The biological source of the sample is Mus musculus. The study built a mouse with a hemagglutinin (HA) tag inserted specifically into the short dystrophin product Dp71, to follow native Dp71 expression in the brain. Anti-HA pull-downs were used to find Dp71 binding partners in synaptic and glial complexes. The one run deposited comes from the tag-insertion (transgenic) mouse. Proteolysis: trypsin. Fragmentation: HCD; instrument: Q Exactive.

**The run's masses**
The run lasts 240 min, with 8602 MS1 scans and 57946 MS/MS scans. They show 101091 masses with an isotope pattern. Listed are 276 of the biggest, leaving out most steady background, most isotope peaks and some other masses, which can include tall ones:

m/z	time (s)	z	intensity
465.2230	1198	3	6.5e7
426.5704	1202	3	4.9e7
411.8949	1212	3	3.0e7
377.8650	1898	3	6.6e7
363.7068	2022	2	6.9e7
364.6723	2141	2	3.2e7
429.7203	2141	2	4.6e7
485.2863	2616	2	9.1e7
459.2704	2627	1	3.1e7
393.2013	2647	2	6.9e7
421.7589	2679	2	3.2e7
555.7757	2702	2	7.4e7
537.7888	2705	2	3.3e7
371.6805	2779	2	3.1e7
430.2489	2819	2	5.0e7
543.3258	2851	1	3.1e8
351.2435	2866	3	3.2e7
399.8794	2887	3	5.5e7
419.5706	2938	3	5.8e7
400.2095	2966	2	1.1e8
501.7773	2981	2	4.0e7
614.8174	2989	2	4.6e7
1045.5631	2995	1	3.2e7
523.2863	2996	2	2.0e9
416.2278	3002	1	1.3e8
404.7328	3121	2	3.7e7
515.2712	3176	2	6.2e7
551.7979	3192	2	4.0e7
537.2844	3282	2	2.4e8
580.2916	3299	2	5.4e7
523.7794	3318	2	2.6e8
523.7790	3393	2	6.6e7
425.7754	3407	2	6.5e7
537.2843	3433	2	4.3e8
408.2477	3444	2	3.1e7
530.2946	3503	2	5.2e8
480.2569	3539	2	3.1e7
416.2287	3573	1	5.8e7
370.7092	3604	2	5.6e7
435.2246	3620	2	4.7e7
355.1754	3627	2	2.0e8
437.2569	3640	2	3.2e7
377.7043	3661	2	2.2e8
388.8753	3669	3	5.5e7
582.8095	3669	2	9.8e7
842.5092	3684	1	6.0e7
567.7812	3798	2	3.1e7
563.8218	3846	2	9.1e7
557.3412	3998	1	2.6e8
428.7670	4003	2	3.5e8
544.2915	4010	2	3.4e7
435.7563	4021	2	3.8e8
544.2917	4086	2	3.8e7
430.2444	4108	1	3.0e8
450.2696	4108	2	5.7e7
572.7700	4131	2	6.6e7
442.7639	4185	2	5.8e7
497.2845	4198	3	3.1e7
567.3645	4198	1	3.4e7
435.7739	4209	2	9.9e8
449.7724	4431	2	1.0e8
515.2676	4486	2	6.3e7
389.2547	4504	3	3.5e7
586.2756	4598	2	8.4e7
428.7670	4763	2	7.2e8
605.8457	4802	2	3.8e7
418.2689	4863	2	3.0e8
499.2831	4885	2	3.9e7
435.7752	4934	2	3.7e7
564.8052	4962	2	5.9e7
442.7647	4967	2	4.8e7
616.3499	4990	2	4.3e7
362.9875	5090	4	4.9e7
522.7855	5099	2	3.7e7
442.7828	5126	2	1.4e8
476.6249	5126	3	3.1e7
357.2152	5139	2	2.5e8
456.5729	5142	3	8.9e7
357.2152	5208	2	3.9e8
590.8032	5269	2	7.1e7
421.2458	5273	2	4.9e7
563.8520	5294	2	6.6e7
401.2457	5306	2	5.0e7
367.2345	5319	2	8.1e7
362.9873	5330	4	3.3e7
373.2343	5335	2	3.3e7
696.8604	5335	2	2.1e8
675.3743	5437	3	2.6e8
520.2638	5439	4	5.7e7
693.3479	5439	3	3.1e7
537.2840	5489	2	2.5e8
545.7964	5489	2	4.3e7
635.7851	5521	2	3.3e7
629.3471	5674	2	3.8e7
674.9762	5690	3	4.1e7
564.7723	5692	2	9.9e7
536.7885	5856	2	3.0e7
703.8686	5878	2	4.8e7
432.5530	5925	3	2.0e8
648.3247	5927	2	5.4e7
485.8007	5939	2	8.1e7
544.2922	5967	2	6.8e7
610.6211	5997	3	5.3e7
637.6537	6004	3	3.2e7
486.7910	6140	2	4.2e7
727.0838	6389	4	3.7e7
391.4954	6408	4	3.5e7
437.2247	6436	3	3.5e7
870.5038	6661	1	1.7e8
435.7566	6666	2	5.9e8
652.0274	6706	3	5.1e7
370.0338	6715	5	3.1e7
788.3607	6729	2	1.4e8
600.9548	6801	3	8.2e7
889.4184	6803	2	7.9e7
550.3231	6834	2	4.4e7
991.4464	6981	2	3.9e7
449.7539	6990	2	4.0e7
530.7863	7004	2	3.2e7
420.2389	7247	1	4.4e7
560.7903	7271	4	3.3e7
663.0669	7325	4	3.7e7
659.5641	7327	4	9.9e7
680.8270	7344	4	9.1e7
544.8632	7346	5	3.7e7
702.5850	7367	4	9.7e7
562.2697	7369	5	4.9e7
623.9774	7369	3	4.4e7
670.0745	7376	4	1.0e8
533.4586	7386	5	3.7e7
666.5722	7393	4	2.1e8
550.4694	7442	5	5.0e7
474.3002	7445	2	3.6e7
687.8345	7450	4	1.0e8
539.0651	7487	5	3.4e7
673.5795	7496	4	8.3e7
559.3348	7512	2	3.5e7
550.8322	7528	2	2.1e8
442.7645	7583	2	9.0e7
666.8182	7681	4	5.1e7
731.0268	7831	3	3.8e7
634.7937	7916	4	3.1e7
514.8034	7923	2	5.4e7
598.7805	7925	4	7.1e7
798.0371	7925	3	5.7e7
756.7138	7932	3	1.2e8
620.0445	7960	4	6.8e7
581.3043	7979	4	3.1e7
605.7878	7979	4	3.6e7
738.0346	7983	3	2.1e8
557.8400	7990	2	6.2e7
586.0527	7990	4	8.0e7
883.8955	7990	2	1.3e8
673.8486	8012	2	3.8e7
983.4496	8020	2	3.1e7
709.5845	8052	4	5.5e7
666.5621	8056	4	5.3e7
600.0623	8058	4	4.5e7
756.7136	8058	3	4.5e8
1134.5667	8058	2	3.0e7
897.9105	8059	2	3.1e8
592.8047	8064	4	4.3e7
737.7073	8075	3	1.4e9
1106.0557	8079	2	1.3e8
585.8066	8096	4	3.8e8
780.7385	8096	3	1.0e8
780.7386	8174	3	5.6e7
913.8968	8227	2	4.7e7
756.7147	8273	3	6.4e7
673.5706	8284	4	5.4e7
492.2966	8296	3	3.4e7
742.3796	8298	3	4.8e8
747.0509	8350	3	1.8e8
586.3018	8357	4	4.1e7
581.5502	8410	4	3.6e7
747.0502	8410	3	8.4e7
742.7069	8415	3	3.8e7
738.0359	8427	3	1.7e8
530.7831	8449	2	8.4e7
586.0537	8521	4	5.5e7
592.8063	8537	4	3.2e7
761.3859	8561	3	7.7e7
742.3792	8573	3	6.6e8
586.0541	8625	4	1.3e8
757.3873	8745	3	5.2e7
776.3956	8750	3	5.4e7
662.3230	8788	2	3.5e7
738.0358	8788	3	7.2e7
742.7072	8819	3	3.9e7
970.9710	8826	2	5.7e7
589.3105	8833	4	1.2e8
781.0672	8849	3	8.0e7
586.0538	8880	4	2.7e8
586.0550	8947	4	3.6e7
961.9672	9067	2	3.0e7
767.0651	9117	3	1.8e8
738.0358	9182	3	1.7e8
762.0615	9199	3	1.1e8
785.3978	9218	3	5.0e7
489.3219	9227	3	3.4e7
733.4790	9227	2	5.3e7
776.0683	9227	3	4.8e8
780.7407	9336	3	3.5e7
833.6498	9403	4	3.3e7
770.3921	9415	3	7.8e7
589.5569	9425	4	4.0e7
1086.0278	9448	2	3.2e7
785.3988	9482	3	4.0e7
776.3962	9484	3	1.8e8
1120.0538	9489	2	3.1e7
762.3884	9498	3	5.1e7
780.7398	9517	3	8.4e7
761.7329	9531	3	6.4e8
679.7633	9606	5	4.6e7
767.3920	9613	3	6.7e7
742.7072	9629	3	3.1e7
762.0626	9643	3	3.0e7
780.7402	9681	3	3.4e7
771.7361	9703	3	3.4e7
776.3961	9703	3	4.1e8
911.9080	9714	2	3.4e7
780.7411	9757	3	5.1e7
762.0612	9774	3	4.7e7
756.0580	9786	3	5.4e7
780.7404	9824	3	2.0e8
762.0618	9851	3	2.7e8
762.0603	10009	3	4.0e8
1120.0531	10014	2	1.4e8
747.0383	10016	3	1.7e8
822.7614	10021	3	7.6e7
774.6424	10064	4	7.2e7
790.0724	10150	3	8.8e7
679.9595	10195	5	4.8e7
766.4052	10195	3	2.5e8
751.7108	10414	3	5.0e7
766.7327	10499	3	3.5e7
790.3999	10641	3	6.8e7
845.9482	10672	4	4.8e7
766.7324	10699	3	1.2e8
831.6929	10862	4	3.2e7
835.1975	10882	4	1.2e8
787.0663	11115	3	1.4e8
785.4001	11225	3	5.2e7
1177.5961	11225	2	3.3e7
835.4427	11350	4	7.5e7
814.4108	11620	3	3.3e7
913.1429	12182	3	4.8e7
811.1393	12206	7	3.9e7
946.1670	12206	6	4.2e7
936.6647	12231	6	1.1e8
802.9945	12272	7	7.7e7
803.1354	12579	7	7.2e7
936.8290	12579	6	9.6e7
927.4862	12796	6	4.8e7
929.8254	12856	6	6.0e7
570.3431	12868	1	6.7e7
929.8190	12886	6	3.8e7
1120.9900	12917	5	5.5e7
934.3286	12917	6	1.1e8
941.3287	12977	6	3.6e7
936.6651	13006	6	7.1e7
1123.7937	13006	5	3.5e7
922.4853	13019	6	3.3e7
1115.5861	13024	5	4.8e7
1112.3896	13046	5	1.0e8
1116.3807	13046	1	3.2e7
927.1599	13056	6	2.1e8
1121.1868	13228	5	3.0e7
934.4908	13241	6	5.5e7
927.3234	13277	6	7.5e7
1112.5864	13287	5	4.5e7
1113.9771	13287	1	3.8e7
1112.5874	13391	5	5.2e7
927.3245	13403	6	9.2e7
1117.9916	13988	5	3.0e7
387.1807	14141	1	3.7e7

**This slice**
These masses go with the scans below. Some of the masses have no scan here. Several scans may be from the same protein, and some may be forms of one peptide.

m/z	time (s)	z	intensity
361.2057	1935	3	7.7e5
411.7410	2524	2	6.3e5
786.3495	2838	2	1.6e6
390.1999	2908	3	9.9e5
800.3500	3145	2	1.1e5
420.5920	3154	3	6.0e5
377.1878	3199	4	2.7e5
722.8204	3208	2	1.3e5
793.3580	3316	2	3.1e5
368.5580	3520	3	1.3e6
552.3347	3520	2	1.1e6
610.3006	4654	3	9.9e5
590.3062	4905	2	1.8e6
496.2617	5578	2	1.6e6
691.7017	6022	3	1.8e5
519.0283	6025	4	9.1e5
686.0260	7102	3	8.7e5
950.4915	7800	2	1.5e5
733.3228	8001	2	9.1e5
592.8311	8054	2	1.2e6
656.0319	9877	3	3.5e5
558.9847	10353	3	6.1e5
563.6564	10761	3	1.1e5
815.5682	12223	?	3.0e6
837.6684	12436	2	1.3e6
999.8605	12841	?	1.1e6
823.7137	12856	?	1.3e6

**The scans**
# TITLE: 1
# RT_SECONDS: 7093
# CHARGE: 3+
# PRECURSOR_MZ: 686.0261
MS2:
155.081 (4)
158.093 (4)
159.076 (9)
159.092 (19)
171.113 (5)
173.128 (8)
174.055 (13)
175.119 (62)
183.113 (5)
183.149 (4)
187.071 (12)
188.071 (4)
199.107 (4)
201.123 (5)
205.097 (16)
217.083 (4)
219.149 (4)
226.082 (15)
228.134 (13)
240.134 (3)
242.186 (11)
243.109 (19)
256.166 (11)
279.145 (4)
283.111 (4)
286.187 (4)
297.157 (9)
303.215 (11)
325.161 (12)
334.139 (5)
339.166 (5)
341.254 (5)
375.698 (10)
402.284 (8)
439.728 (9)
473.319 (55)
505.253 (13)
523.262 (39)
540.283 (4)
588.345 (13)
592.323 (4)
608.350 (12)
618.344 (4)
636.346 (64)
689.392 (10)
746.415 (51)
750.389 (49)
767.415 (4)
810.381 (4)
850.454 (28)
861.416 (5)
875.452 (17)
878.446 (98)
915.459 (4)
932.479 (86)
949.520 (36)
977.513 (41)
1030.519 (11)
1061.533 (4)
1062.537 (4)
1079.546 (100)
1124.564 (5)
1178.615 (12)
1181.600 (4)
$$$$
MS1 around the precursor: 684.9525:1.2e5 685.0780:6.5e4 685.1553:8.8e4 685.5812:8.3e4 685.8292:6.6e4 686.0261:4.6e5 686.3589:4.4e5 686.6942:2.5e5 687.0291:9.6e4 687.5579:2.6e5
Call: (-17.03)-QGRPTINQVFGEGTDAVKR - very high, 99%
Peak annotations: {"1079.546": "y10", "878.446": "b8", "932.479": "y9", "636.346": "b6", "175.119": "y1", "473.319": "y4", "746.415": "y7", "750.389": "b7", "977.513": "b9", "523.262": "b5", "949.520": "a9", "850.454": "a8", "243.109": "internal NQ", "875.452": "y8", "205.097": "internal FG", "228.134": "internal IN", "588.345": "y5", "505.253": "b5-18", "187.071": "internal GE", "608.350": "a6", "325.161": "b3", "1178.615": "y11", "303.215": "y2", "375.698": "b7^2", "689.392": "y6", "159.076": "internal GT", "439.728": "b8^2", "402.284": "y3", "334.139": "internal FGE", "171.113": "internal AV", "861.416": "b8-17", "199.107": "internal PT", "1062.537": "y10-18 M+1", "1061.533": "y10-18", "286.187": "y2-17", "915.459": "y9-17", "1181.600": "b11", "217.083": "internal TD", "158.093": "y1-17"}

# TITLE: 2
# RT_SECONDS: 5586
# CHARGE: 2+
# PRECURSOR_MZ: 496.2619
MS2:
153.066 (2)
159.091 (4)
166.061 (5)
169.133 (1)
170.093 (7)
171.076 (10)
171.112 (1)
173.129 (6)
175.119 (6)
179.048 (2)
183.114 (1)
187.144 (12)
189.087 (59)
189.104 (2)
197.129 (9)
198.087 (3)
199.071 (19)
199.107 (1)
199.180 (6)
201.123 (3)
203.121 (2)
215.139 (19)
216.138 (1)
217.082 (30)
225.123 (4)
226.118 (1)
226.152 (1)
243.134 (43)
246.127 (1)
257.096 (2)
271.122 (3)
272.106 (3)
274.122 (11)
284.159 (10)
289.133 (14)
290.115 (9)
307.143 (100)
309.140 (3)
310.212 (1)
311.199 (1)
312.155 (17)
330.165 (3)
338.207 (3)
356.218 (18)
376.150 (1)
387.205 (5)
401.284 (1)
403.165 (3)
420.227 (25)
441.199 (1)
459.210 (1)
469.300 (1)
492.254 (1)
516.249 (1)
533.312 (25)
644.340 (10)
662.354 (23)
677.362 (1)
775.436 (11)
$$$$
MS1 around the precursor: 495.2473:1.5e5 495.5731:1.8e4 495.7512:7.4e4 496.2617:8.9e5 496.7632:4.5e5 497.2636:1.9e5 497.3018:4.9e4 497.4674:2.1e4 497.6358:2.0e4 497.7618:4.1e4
Call: DTLELIC(+57.02)K - very high, 99%
Peak annotations: {"307.143": "y2", "189.087": "a2", "243.134": "internal LE", "217.082": "b2", "420.227": "y3", "533.312": "y4", "662.354": "y5", "215.139": "internal TL", "199.071": "b2-18", "356.218": "internal LEL", "312.155": "b3-18", "289.133": "y2-18", "187.144": "internal TL-28", "274.122": "internal IC(+57.02)", "775.436": "y6", "644.340": "y5-18", "197.129": "internal TL-18", "290.115": "y2-17", "387.205": "internal LIC(+57.02)", "225.123": "internal LE-18", "330.165": "b3", "338.207": "internal LEL-18", "516.249": "internal ELIC(+57.02)", "441.199": "b4-18", "459.210": "b4", "246.127": "internal IC(+57.02)-28", "469.300": "internal LELI"}

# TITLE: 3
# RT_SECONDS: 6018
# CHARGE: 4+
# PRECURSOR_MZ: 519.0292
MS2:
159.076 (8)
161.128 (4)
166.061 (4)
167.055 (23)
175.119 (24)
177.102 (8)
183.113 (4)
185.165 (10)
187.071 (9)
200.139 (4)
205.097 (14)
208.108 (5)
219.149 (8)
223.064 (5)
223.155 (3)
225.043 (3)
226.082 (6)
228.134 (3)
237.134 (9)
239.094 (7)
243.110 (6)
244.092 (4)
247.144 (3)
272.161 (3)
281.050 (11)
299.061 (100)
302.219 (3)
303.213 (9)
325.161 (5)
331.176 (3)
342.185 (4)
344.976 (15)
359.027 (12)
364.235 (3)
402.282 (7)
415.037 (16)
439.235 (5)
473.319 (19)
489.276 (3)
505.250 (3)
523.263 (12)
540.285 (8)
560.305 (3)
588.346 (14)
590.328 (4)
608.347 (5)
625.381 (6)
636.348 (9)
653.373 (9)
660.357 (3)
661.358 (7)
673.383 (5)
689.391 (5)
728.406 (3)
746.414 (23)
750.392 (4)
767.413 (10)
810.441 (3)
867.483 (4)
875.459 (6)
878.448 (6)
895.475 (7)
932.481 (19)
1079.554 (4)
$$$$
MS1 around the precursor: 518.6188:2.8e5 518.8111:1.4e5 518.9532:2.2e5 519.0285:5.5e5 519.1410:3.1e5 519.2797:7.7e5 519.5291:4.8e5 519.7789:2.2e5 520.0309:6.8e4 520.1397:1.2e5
Relative to scan 1, the neutral mass is about 17.03 Da heavier. Shared peaks include scan 1's y3, y4, y5, y6, y7, y8, y9 and y10. Moved by the same mass: that scan's b3 to 342.185, b5 to 540.285, b6 to 653.373, b7 to 767.413, b8 to 895.475.
Call: QGRPTINQVFGEGTDAVKR - very high, 99%
Peak annotations: {"175.119": "y1", "746.414": "y7", "473.319": "y4", "932.481": "y9", "588.346": "y5", "523.263": "b5-17", "767.413": "b7", "303.213": "y2", "653.373": "b6", "636.348": "b6-17", "540.285": "b5", "895.475": "b8", "402.282": "y3", "878.448": "b8-17", "625.381": "a6", "226.082": "internal GEG-18", "875.459": "y8", "439.235": "b4", "325.161": "b3-17", "689.391": "y6", "342.185": "b3", "1079.554": "y10", "867.483": "a8", "750.392": "b7-17", "244.092": "internal GEG", "728.406": "y7-18"}

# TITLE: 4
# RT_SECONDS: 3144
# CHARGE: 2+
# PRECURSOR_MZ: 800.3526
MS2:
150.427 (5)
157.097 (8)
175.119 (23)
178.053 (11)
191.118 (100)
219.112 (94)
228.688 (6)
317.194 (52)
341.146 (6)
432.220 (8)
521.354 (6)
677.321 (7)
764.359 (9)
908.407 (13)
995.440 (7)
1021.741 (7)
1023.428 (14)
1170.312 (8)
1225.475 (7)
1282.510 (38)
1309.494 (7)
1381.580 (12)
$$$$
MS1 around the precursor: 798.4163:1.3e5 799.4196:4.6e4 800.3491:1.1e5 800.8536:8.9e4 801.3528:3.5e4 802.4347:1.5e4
Call: AFVGSDS(+27.99)GSSSTGDAAR - moderate, 75%; alternatively AFVGS(+27.99)DSGSSSTGDAAR - very low, 15%
Peak annotations, taking the likeliest candidate: {"191.118": "a2", "219.112": "b2", "317.194": "y3", "1282.510": "y14", "175.119": "y1", "1023.428": "y11", "908.407": "y10", "1381.580": "y15", "764.359": "y8", "432.220": "y4", "157.097": "internal VG", "677.321": "y7"}

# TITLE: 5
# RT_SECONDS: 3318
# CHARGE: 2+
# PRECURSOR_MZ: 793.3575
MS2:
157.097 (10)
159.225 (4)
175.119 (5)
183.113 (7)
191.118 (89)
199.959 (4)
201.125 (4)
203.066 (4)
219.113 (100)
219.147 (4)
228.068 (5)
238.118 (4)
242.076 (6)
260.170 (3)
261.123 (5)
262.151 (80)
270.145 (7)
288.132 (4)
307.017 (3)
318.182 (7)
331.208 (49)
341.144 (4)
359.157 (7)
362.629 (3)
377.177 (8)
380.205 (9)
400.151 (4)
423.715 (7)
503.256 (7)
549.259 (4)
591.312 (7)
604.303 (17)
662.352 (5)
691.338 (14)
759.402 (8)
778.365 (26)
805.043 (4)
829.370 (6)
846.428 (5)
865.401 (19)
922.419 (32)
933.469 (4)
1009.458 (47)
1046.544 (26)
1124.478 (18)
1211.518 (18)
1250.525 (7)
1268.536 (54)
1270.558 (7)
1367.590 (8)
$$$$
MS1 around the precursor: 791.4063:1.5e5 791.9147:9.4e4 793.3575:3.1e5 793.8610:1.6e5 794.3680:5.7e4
Call: AFVGSDSGSSSTGDAAR(+14.02) - low, 55%; alternatively AFVGSDSGSSSTGD(+14.02)AAR - very low, 5%; alternatively something unlisted - low, 40%
Peak annotations, taking the likeliest candidate: {"219.113": "b2", "191.118": "a2", "1268.536": "y14", "331.208": "y3", "1009.458": "y11", "922.419": "y10", "778.365": "y8", "865.401": "y9", "1124.478": "y12", "1211.518": "y13", "604.303": "y6", "691.338": "y7", "157.097": "internal VG", "1367.590": "y15", "359.157": "internal VGSD", "318.182": "b3", "503.256": "y5", "1250.525": "y14-18", "203.066": "internal SD", "260.170": "y2"}

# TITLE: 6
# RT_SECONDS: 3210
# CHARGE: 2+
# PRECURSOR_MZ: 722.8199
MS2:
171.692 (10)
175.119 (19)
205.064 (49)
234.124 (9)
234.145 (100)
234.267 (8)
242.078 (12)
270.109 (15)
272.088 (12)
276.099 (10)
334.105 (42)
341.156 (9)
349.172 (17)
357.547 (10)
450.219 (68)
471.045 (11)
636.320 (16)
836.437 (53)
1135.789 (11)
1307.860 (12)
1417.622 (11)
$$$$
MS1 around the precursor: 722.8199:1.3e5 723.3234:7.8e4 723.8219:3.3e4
Call: M(+15.99)GEM(+15.99)QLSSVTDSK - very high, 99%
Peak annotations: {"234.145": "y2", "450.219": "y4", "836.437": "y8", "205.064": "b2", "334.105": "b3", "349.172": "y3", "636.320": "y6", "270.109": "b3-64", "276.099": "internal M(+15.99)Q"}

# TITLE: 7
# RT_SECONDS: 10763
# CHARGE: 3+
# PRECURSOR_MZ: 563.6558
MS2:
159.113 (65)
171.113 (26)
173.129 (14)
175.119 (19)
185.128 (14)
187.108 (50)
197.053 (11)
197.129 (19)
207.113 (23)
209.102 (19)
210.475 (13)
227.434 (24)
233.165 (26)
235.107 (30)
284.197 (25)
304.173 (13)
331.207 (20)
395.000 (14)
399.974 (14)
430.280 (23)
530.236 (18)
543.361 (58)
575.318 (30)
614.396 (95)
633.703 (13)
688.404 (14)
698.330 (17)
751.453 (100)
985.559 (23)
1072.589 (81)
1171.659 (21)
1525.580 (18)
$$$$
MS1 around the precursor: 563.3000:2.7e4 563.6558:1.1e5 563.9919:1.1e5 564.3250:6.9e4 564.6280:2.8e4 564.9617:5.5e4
Call: LGIFSVSSFHALVAAR(+14.02) - moderate, 70%; alternatively something unlisted - very low, 30%
Peak annotations: {"751.453": "y7", "614.396": "y6", "1072.589": "y10", "159.113": "internal SV-28", "543.361": "y5", "187.108": "internal SV", "235.107": "internal FS", "171.113": "b2", "284.197": "b3", "985.559": "y9", "207.113": "internal FS-28", "430.280": "y4", "1171.659": "y11", "331.207": "y3", "209.102": "internal HA", "185.128": "internal AL"}

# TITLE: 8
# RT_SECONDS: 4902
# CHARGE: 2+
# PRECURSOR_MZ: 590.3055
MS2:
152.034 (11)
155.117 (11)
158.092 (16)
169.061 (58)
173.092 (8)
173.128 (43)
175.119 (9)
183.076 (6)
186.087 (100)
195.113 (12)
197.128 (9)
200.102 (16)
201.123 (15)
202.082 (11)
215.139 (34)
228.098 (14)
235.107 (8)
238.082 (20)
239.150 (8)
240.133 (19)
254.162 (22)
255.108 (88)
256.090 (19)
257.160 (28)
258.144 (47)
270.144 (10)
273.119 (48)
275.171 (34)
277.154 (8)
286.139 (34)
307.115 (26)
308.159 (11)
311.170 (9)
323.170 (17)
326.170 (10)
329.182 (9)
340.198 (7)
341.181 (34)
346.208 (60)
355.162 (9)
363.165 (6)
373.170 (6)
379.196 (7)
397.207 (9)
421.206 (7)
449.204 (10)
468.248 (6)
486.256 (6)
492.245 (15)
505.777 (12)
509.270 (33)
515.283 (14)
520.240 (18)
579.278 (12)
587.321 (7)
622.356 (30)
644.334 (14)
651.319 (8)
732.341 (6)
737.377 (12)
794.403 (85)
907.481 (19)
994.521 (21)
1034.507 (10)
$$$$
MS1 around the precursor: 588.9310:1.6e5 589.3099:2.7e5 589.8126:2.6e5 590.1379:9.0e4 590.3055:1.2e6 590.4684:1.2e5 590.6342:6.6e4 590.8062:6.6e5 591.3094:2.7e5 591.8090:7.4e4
Call: ANSLGDLYAQK - very high, 99%
Peak annotations: {"186.087": "b2", "255.108": "b3-18", "794.403": "y7", "346.208": "y3", "169.061": "b2-17", "273.119": "b3", "258.144": "y2-17", "173.128": "internal SL-28", "275.171": "y2", "286.139": "internal LGD", "509.270": "y4", "622.356": "y5", "257.160": "y2-18", "994.521": "y9", "907.481": "y8", "256.090": "b3-17", "200.102": "internal AQ", "158.092": "a2", "201.123": "internal SL", "492.245": "y4-17", "737.377": "y6", "202.082": "internal NS", "449.204": "internal GDLY", "329.182": "y3-17", "277.154": "internal LY", "235.107": "internal YA", "373.170": "internal SLGD", "363.165": "internal YAQ"}

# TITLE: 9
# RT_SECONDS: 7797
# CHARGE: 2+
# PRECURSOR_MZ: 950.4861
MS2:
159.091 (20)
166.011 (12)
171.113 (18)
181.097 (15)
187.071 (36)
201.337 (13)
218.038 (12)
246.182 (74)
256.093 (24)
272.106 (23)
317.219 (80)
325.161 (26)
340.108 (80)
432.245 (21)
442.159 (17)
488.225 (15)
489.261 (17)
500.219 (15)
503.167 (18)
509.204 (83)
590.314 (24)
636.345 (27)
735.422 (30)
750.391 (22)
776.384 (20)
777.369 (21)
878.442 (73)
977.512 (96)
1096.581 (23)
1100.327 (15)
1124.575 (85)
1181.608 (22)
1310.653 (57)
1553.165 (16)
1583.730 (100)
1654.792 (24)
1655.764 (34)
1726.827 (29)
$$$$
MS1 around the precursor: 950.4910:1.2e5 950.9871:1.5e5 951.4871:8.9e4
Compared with scan 1, this peptide measures about 156.10 Da lighter. Recurring here: scan 1's b3, b6, b7, b8, b9 and b11. Shifted by that mass: that scan's y3 to 246.182 (y2 here), y4 to 317.219 (y3 here), y5 to 432.245 (y4 here), y7 to 590.314 (y6 here), y9 to 776.384 (y8 here).
Call: (-17.03)-QGRPTINQVFGEGTDAVK - very high, 99%
Peak annotations: {"1583.730": "b15", "977.512": "b9", "1124.575": "b10", "317.219": "y3", "246.182": "y2", "878.442": "b8", "1310.653": "b12", "187.071": "internal GE", "636.345": "b6", "325.161": "b3", "590.314": "y6", "1654.792": "b16", "1181.608": "b11", "750.391": "b7", "432.245": "y4", "776.384": "y8", "171.113": "internal AV", "489.261": "b9^2"}

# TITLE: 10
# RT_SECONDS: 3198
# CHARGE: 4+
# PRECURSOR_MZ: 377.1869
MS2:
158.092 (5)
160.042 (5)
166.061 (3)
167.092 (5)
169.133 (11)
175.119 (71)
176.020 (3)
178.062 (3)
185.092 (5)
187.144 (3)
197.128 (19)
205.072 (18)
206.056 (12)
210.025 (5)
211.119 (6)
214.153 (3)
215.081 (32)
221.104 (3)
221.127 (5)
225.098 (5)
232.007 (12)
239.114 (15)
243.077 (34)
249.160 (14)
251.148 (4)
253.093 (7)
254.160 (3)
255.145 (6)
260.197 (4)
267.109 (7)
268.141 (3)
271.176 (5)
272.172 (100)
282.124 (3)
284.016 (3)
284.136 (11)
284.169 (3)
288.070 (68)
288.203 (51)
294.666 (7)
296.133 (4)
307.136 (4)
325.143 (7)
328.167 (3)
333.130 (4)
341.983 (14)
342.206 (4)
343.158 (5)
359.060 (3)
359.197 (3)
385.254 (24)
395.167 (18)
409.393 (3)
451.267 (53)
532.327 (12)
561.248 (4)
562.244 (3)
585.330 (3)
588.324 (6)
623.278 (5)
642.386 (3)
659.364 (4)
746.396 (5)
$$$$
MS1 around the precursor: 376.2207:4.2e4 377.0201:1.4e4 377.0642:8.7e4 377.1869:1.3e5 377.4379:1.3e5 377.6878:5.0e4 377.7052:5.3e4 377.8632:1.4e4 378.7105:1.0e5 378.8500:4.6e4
Call: (+27.99)-THQLDHSAHYLR - high, 85%; alternatively something unlisted - very low, 15%
Peak annotations: {"175.119": "y1", "451.267": "y3", "288.203": "y2", "395.167": "b3", "239.114": "a2", "267.109": "b2", "294.666": "y4^2", "588.324": "y4", "623.278": "b5", "271.176": "y2-17", "158.092": "y1-17", "746.396": "y6", "659.364": "y5", "296.133": "internal HSA"}

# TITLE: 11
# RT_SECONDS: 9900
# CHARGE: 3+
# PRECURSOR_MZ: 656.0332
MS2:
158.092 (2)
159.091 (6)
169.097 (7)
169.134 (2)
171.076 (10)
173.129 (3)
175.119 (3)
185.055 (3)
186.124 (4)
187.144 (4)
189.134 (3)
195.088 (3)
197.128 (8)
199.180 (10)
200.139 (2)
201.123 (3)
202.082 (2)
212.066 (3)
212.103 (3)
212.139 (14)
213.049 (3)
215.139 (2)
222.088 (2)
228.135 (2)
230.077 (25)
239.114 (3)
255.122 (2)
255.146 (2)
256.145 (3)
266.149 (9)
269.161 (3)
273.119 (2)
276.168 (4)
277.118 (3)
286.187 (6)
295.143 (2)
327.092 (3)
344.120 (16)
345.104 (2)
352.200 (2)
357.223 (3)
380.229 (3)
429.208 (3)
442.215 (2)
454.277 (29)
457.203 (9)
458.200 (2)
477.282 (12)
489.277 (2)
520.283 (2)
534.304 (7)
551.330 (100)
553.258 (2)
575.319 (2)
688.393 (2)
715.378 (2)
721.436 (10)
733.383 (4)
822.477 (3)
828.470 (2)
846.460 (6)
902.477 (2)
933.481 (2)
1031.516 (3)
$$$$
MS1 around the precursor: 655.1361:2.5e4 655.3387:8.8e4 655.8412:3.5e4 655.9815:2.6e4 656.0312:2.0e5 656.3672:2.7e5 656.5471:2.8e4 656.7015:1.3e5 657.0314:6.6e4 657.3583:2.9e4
Call: no reliable match

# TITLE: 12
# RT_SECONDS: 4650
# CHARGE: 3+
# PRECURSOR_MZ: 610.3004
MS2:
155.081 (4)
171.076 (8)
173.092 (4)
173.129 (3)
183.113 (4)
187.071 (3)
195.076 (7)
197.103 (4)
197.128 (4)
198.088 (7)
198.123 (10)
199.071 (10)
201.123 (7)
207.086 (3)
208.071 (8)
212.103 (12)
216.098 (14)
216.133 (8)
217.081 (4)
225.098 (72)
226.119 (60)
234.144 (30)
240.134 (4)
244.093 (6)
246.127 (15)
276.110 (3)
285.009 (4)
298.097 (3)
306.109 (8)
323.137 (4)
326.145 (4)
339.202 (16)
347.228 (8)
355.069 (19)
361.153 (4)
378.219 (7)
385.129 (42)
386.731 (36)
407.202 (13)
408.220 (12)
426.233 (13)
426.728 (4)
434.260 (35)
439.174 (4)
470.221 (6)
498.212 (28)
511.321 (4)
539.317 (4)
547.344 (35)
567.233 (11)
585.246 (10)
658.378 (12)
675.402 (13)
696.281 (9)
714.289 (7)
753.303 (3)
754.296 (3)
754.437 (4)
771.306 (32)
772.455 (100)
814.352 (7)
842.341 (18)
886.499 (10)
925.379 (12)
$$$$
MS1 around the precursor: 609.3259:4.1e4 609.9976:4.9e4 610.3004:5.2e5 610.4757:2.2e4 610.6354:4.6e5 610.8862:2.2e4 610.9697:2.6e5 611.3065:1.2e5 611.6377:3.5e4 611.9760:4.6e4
Call: SHC(+57.02)LSEGATNPQISLSK - very high, 99%
Peak annotations: {"772.455": "y7", "225.098": "b2", "226.119": "internal PQ", "385.129": "b3", "386.731": "y7^2", "434.260": "y4", "547.344": "y5", "771.306": "b7", "234.144": "y2", "498.212": "b4", "842.341": "b8", "339.202": "internal PQI", "216.098": "internal TN", "675.402": "y6", "426.233": "internal PQIS", "925.379": "b9-18", "212.103": "internal NP", "658.378": "y6-17", "567.233": "b5-18", "585.246": "b5", "886.499": "y8", "199.071": "internal SE-18", "198.123": "internal PQ-28", "696.281": "b6-18", "347.228": "y3", "216.133": "y2-18", "198.088": "internal TN-18", "714.289": "b6", "378.219": "y7-17^2", "201.123": "internal LS", "814.352": "a8", "470.221": "a4", "155.081": "internal AT-18", "361.153": "internal C(+57.02)LS", "197.103": "a2", "183.113": "internal LS-18", "754.437": "y7-18", "217.081": "internal SE", "539.317": "internal PQISL", "173.092": "internal AT", "753.303": "b7-18", "187.071": "internal EG", "173.129": "internal LS-28", "298.097": "internal HC(+57.02)", "207.086": "b2-18"}

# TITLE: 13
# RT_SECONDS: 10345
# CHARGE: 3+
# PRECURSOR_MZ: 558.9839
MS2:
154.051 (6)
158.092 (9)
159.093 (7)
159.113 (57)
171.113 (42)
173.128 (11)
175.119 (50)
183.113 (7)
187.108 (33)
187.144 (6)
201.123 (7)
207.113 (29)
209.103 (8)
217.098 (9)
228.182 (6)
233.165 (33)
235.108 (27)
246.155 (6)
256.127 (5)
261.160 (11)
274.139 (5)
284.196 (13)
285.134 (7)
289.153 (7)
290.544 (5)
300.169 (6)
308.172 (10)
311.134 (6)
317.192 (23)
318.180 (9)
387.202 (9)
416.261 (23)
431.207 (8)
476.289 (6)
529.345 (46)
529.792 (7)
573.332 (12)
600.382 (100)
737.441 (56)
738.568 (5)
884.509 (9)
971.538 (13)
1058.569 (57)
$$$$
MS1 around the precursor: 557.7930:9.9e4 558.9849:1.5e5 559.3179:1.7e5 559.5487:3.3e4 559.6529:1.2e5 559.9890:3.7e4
Call: LGIFSVSSFHALVAAR - very high, 99%
Peak annotations: {"600.382": "y6", "1058.569": "y10", "159.113": "internal SV-28", "737.441": "y7", "175.119": "y1", "529.345": "y5", "171.113": "b2", "187.108": "internal SV", "233.165": "internal IF-28", "207.113": "internal FS-28", "235.108": "internal FS", "416.261": "y4", "317.192": "y3", "284.196": "b3", "971.538": "y9", "261.160": "internal IF", "217.098": "internal FS-18", "158.092": "y1-17", "884.509": "y8", "318.180": "internal GIF", "209.103": "internal HA", "285.134": "internal FH", "529.792": "y10^2", "246.155": "y2", "300.169": "y3-17", "274.139": "internal SVS", "256.127": "internal SVS-18"}

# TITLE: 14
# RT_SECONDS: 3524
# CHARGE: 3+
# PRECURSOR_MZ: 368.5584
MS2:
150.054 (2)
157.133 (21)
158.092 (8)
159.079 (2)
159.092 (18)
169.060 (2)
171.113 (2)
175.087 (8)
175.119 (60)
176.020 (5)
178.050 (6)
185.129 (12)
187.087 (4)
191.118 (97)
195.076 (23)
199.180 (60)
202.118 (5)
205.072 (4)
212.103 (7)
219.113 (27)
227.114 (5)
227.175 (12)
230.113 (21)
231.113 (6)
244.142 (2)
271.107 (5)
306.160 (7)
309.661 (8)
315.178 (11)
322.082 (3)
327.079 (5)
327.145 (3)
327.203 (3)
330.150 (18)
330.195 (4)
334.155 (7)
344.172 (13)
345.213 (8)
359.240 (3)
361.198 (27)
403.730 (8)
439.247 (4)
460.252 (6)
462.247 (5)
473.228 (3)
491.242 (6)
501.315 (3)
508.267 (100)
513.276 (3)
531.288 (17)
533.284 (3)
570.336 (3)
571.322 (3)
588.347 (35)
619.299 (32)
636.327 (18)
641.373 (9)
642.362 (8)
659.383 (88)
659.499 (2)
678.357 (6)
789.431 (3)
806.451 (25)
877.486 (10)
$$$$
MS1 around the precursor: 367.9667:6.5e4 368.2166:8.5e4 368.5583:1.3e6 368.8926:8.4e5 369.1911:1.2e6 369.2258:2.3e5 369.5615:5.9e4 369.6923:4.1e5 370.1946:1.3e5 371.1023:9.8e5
Call: LLAFASRPTK - very high, 99%
Peak annotations: {"659.383": "y6", "199.180": "a2", "588.347": "y5", "806.451": "y7", "227.175": "b2", "315.178": "internal ASR", "877.486": "y8", "641.373": "y6-18", "642.362": "y6-17", "345.213": "y3", "403.730": "y7^2", "462.247": "internal FASR", "439.247": "y8^2", "330.195": "y6^2", "571.322": "y5-17", "570.336": "y5-18", "501.315": "y4", "789.431": "y7-17", "327.203": "y3-18"}

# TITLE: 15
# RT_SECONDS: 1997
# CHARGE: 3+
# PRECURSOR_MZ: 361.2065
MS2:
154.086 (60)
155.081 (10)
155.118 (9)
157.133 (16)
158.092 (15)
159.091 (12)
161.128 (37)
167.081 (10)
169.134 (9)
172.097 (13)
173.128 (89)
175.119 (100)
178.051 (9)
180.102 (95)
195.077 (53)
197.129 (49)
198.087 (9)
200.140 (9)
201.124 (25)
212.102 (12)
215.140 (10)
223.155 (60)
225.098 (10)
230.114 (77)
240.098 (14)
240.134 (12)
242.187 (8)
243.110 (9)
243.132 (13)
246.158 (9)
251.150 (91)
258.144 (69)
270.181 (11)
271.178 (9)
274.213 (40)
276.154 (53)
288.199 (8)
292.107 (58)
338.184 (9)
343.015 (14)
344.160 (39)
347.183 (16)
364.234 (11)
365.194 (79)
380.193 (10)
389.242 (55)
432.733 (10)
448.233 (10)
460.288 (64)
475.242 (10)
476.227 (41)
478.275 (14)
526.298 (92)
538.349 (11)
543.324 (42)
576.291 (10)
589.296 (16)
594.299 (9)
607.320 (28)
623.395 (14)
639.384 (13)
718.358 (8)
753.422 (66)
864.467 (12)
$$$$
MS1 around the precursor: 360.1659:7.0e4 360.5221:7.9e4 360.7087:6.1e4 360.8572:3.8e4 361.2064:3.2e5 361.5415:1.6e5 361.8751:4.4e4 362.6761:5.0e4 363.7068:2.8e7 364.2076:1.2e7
Call: VTQNIHIEK - very high, 99%
Peak annotations: {"526.298": "y4", "173.128": "a2", "365.194": "internal NIH", "258.144": "y2-18", "753.422": "y6", "389.242": "y3", "276.154": "y2", "201.124": "b2", "347.183": "b6^2", "478.275": "internal NIHI", "639.384": "y5", "864.467": "y7-17", "364.234": "internal IHI", "432.733": "y7-17^2", "380.193": "internal HIE", "338.184": "b6-18^2"}

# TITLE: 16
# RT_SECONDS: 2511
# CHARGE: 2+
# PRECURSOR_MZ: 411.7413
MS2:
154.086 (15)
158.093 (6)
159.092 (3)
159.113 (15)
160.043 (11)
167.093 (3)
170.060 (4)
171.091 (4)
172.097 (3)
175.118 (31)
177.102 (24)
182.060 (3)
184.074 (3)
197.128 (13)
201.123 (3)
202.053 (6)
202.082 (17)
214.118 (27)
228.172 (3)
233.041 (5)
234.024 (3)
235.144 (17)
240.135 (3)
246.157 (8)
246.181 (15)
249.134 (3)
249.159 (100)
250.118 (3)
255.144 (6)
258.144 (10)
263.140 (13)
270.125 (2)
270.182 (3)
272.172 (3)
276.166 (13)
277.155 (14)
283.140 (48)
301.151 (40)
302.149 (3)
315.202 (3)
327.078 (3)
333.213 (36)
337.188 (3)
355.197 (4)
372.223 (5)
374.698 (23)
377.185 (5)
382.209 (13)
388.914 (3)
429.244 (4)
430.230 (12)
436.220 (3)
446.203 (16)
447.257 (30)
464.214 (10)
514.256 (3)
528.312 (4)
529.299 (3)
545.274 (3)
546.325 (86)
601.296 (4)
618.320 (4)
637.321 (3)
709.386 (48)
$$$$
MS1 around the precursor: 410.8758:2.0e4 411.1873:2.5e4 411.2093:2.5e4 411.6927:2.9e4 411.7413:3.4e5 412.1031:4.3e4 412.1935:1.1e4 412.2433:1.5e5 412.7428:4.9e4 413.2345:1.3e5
Call: LYVNSVK - very high, 98%
Peak annotations: {"249.159": "a2", "546.325": "y5", "709.386": "y6", "283.140": "internal VNS-18", "301.151": "internal VNS", "333.213": "y3", "447.257": "y4", "214.118": "internal VN", "202.082": "internal NS", "235.144": "internal YV-28", "246.181": "y2", "277.155": "b2", "263.140": "internal YV", "430.230": "y4-17", "464.214": "internal YVNS", "377.185": "internal YVN", "355.197": "y6^2", "528.312": "y5-18", "429.244": "y4-18", "315.202": "y3-18", "228.172": "y2-18", "184.074": "internal NS-18", "529.299": "y5-17"}

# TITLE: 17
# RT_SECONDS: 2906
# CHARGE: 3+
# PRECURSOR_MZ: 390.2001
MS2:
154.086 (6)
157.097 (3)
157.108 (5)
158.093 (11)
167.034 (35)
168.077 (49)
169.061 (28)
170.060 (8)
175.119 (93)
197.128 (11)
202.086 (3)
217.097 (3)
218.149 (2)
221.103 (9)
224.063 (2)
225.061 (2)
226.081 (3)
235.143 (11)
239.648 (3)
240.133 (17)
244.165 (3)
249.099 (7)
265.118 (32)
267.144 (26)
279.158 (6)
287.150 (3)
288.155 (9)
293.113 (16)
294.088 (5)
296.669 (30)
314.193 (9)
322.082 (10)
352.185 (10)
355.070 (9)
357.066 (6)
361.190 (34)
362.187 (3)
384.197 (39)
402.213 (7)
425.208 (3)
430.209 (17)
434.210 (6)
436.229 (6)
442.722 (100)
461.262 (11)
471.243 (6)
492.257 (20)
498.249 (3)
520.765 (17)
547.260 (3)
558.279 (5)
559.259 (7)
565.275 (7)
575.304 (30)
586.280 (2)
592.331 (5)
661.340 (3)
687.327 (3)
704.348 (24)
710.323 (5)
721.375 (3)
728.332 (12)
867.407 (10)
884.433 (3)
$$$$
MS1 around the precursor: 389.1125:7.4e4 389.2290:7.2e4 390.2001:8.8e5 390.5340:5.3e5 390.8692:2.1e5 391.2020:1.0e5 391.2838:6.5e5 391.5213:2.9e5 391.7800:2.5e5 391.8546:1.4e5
Call: QGVYENFRR - very high, 99%
Peak annotations: {"442.722": "y6^2", "175.119": "y1", "168.077": "b2-18", "384.197": "parent-18^3", "361.190": "y5^2", "265.118": "internal YE-28", "296.669": "y4^2", "575.304": "y4-17", "169.061": "b2-17", "267.144": "b3-18", "704.348": "y5-17", "492.257": "y7^2", "430.209": "b4-18", "520.765": "y8^2", "293.113": "internal YE", "461.262": "y3-17", "158.093": "a2", "867.407": "y6-17", "352.185": "y5-18^2", "288.155": "y4-17^2", "314.193": "y2-17", "434.210": "y6-17^2", "592.331": "y4", "157.108": "y1-18", "884.433": "y6", "547.260": "internal ENFR", "157.097": "internal GV", "721.375": "y5", "239.648": "y3^2"}

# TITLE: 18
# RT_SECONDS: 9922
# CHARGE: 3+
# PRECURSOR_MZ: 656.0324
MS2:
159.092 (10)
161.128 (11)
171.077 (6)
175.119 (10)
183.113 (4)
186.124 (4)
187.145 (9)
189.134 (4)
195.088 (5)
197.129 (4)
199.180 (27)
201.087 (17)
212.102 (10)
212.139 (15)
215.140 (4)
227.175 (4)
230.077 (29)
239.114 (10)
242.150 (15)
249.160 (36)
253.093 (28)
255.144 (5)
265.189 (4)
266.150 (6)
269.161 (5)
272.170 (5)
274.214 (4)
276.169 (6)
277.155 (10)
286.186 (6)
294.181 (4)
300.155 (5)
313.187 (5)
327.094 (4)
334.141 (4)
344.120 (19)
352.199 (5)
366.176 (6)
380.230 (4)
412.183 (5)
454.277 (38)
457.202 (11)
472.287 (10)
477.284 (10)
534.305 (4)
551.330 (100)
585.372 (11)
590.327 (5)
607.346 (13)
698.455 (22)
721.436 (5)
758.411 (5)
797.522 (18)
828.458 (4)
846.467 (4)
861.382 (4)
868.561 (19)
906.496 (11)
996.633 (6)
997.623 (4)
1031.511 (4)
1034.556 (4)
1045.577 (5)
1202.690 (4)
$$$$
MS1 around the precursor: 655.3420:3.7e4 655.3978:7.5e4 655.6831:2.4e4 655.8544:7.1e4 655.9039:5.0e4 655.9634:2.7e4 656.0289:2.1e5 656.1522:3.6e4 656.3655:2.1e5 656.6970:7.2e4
Call: DNNLLGKFD(+14.02)LTGIPPAPR(+14.02) - low, 50%; alternatively DNNLLGK(+14.02)FDLTGIPPAPR(+14.02) - very low, 35%; alternatively something unlisted - very low, 15%
Peak annotations, taking the likeliest candidate: {"551.330": "y5", "454.277": "y4", "230.077": "b2", "344.120": "b3", "457.202": "b4", "286.186": "y2", "276.169": "y5^2", "266.150": "internal PPA", "269.161": "y2-17", "721.436": "y7", "327.094": "b3-17", "534.305": "y5-17", "189.134": "y1", "1031.511": "b9"}

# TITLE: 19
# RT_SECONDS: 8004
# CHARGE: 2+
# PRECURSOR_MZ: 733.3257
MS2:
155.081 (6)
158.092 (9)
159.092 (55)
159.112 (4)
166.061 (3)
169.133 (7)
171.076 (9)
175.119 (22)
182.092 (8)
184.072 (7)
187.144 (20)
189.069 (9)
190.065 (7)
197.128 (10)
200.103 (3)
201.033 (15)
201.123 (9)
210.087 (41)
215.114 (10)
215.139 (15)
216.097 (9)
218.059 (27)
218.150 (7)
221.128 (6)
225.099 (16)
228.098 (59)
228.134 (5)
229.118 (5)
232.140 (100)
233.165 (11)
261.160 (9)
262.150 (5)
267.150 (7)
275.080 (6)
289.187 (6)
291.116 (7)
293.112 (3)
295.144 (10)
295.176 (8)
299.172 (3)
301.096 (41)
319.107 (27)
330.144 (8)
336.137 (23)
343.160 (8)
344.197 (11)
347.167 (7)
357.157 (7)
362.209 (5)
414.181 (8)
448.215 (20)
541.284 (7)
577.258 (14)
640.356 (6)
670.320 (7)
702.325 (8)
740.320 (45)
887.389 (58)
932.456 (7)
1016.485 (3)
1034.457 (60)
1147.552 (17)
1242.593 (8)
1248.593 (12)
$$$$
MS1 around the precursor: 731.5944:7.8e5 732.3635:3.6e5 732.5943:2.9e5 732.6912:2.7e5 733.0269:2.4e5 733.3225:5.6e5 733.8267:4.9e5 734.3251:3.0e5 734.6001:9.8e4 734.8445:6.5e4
Call: GC(+57.02)TLFFYETDGR - very high, 99%
Peak annotations: {"232.140": "y2", "1034.457": "y8", "887.389": "y7", "740.320": "y6", "301.096": "b3-18", "218.059": "b2", "319.107": "b3", "175.119": "y1", "187.144": "internal TL-28", "448.215": "y4", "1147.552": "y9", "215.139": "internal TL", "577.258": "y5", "1248.593": "y10", "233.165": "internal LF-28", "344.197": "internal TLF-18", "295.144": "internal FF", "215.114": "y2-17", "197.128": "internal TL-18", "261.160": "internal LF", "158.092": "y1-17", "330.144": "y3-17", "414.181": "b4-18", "347.167": "y3", "190.065": "a2", "291.116": "a3", "267.150": "internal FF-28", "362.209": "internal TLF", "293.112": "internal YE"}

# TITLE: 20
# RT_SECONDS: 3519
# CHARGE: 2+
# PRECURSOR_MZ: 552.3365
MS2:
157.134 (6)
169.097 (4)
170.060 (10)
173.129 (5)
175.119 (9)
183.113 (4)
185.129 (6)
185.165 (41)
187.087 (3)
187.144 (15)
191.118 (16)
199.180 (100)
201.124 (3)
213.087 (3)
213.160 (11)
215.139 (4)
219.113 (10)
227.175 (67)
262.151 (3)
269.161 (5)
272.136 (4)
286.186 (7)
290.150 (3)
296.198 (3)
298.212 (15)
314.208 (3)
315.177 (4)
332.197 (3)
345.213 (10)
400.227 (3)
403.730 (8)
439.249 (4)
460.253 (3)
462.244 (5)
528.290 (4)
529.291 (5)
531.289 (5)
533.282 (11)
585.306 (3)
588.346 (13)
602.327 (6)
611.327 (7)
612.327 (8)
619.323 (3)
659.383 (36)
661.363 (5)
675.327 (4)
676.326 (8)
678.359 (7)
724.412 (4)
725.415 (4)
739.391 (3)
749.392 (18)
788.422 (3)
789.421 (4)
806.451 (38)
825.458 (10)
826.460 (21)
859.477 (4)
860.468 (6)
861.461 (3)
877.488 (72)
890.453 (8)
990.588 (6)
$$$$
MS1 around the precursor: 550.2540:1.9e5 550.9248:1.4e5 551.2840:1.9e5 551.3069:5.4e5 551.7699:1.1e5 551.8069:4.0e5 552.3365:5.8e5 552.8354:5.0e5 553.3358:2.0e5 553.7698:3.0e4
Same neutral mass as scan 14, in a different charge state and at about the same time. Recurring here: that scan's b2, y3, y5, y6, y7, y7^2, y8 and y8^2.
Call: LLAFASRPTK - very high, 99%
Peak annotations: {"199.180": "a2", "877.488": "y8", "227.175": "b2", "806.451": "y7", "659.383": "y6", "191.118": "internal AF-28", "298.212": "b3", "588.346": "y5", "345.213": "y3", "219.113": "internal AF", "403.730": "y7^2", "860.468": "y8-17", "157.134": "internal LA-28", "185.129": "internal LA", "462.244": "internal FASR", "789.421": "y7-17", "439.249": "y8^2", "315.177": "internal ASR", "859.477": "y8-18", "332.197": "internal LAF", "290.150": "internal AFA"}

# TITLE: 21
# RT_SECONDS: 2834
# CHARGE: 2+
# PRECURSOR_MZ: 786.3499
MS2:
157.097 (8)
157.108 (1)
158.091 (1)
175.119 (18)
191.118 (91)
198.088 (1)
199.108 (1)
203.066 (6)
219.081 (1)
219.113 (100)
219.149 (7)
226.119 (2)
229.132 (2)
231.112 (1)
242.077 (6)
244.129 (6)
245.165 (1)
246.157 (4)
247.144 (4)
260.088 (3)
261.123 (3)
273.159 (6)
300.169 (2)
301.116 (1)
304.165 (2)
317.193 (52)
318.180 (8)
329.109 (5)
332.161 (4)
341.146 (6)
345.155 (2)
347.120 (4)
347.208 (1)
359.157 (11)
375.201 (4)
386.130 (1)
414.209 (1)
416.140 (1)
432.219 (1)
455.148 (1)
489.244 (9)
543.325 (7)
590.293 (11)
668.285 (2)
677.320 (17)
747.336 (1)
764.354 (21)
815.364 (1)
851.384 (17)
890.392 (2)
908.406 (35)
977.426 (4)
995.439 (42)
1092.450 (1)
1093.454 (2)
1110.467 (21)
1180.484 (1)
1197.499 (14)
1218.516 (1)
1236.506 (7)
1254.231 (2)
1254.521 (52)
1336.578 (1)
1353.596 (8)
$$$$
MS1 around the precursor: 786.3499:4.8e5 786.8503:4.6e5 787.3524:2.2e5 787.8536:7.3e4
Call: AFVGSDSGSSSTGDAAR - very high, 99%
Peak annotations: {"219.113": "b2", "191.118": "a2", "1254.521": "y14", "317.193": "y3", "995.439": "y11", "908.406": "y10", "1110.467": "y12", "764.354": "y8", "175.119": "y1", "851.384": "y9", "677.320": "y7", "1197.499": "y13", "590.293": "y6", "359.157": "internal VGSD", "489.244": "y5", "157.097": "internal VG", "318.180": "b3", "1353.596": "y15", "1236.506": "y14-18", "219.149": "internal FV-28", "203.066": "internal SD", "242.077": "internal GSD-18", "244.129": "internal VGS", "247.144": "internal FV", "977.426": "y11-18", "375.201": "b4", "347.120": "internal GSDS", "246.157": "y2", "260.088": "internal GSD", "300.169": "b3-18", "890.392": "y10-18", "226.119": "internal VGS-18", "668.285": "y15-18^2", "229.132": "y2-17", "304.165": "internal FVG", "432.219": "y4", "347.208": "a4", "1092.450": "y12-18", "414.209": "y4-18", "158.091": "y1-17", "157.108": "y1-18"}

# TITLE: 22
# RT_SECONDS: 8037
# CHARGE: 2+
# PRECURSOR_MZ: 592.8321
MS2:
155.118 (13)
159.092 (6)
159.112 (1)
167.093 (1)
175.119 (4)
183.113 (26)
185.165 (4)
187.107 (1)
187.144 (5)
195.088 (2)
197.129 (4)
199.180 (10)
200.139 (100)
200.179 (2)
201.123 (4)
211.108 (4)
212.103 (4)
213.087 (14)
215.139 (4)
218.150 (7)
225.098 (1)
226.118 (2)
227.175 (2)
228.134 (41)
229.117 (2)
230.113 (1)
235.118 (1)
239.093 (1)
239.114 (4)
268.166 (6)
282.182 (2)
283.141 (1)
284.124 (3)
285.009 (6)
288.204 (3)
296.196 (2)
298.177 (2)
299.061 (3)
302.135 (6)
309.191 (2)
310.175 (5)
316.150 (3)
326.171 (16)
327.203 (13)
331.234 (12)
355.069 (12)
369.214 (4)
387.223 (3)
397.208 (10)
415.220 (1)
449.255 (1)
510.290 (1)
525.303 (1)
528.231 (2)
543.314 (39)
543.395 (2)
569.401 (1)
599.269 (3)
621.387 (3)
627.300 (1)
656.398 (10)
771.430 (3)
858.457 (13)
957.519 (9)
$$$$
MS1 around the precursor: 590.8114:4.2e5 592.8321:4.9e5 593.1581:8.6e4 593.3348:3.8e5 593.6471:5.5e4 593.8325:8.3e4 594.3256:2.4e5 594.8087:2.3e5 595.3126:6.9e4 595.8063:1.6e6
Call: NLVSDIPDLAK - very high, 99%
Peak annotations: {"200.139": "a2", "228.134": "b2", "543.314": "y5", "326.171": "internal DIP", "213.087": "internal PD", "858.457": "y8", "327.203": "b3", "331.234": "y3", "656.398": "y6", "397.208": "b4-17", "957.519": "y9", "218.150": "y2", "302.135": "internal VSD", "310.175": "b3-17", "211.108": "b2-17", "201.123": "y2-17", "284.124": "internal VSD-18", "771.430": "y7", "316.150": "internal SDI", "229.117": "internal DI", "309.191": "b3-18", "187.107": "internal VS", "525.303": "y5-18", "415.220": "internal LVSD", "159.112": "internal VS-28"}

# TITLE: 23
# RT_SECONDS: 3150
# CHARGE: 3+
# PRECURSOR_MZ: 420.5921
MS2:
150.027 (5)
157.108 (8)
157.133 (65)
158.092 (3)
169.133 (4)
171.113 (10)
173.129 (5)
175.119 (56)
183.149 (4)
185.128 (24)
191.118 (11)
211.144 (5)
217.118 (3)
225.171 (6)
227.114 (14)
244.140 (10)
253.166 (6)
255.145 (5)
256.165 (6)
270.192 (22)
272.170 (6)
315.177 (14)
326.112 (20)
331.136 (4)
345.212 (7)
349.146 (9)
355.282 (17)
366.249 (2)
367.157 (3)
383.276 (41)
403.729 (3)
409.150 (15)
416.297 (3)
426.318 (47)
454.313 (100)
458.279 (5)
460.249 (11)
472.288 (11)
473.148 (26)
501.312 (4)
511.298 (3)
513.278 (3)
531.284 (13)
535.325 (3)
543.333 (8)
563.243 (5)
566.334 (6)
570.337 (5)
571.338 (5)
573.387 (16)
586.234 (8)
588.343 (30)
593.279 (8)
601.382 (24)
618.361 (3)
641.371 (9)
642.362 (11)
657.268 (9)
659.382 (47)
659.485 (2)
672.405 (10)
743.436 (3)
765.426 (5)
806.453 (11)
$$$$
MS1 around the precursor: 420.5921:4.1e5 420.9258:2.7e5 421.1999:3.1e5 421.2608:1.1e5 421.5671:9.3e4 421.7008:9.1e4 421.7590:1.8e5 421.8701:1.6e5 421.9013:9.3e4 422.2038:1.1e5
Compared with scan 20, this peptide measures about 156.10 Da heavier. Shared peaks include scan 20's y3, y5, y6, y7 and y7^2. Shifted by that mass: scan 20's b2 to 383.276 (b3 here), b3 to 454.313 (b4 here).
Call: RLLAFASRPTK - very high, 99%
Peak annotations: {"454.313": "b4", "157.133": "internal LA-28", "659.382": "y6", "426.318": "a4", "383.276": "b3", "588.343": "y5", "601.382": "b5", "185.128": "internal LA", "270.192": "b2", "355.282": "a3", "573.387": "a5", "315.177": "internal ASR", "642.362": "y6-17", "806.453": "y7", "244.140": "internal SR", "641.371": "y6-18", "345.212": "y3", "253.166": "b2-17", "458.279": "b8^2", "570.337": "y5-18", "501.312": "y4", "403.729": "y7^2", "366.249": "b3-17"}

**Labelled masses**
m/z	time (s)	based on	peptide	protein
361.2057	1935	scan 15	VTQNIHIEK	Tiam1
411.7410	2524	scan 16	LYVNSVK	Tiam1
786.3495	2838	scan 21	AFVGSDSGSSSTGDAAR	a variant or close relative of Tiam1
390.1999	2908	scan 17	QGVYENFRR	Tiam1
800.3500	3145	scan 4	AFVGSDS(+27.99)GSSSTGDAAR (site uncertain)	a variant or close relative of Tiam1
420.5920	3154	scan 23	RLLAFASRPTK	Tiam1
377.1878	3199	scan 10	(+27.99)-THQLDHSAHYLR	Tiam1
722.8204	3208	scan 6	M(+15.99)GEM(+15.99)QLSSVTDSK	Tiam1
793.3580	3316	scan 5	AFVGSDSGSSSTGDAAR(+14.02) (uncertain)	a variant or close relative of Tiam1, if the peptide is right
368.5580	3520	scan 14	LLAFASRPTK	Tiam1
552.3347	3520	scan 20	LLAFASRPTK	Tiam1
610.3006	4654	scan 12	SHC(+57.02)LSEGATNPQISLSK	Tiam1
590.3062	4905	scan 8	ANSLGDLYAQK	Tiam1
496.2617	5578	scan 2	DTLELIC(+57.02)K	Tiam1
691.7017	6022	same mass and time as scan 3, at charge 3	QGRPTINQVFGEGTDAVKR	Tiam1
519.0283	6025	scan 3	QGRPTINQVFGEGTDAVKR	Tiam1
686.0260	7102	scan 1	(-17.03)-QGRPTINQVFGEGTDAVKR	Tiam1
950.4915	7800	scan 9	(-17.03)-QGRPTINQVFGEGTDAVK	Tiam1
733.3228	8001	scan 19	GC(+57.02)TLFFYETDGR	Tiam1
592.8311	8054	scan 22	NLVSDIPDLAK	Tiam1
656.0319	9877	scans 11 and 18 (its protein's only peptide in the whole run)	DNNLLGKFD(+14.02)LTGIPPAPR(+14.02) (site uncertain)	Hspa2 (rests on one peptide)
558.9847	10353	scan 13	LGIFSVSSFHALVAAR	Tiam1
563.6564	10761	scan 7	LGIFSVSSFHALVAAR(+14.02) (uncertain)	Tiam1, if the peptide is right
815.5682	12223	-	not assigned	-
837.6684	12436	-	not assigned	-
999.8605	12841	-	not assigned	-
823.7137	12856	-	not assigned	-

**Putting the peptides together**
- Scans 1, 2, 3, 4, 6, 8, 9, 10, 12, 13, 14, 15, 16, 17, 19, 20, 21, 22 and 23: 16 peptides of Rho guanine nucleotide exchange factor TIAM1 (Tiam1, Q60610) or of its close relatives. Scans 5 and 7 may belong here too.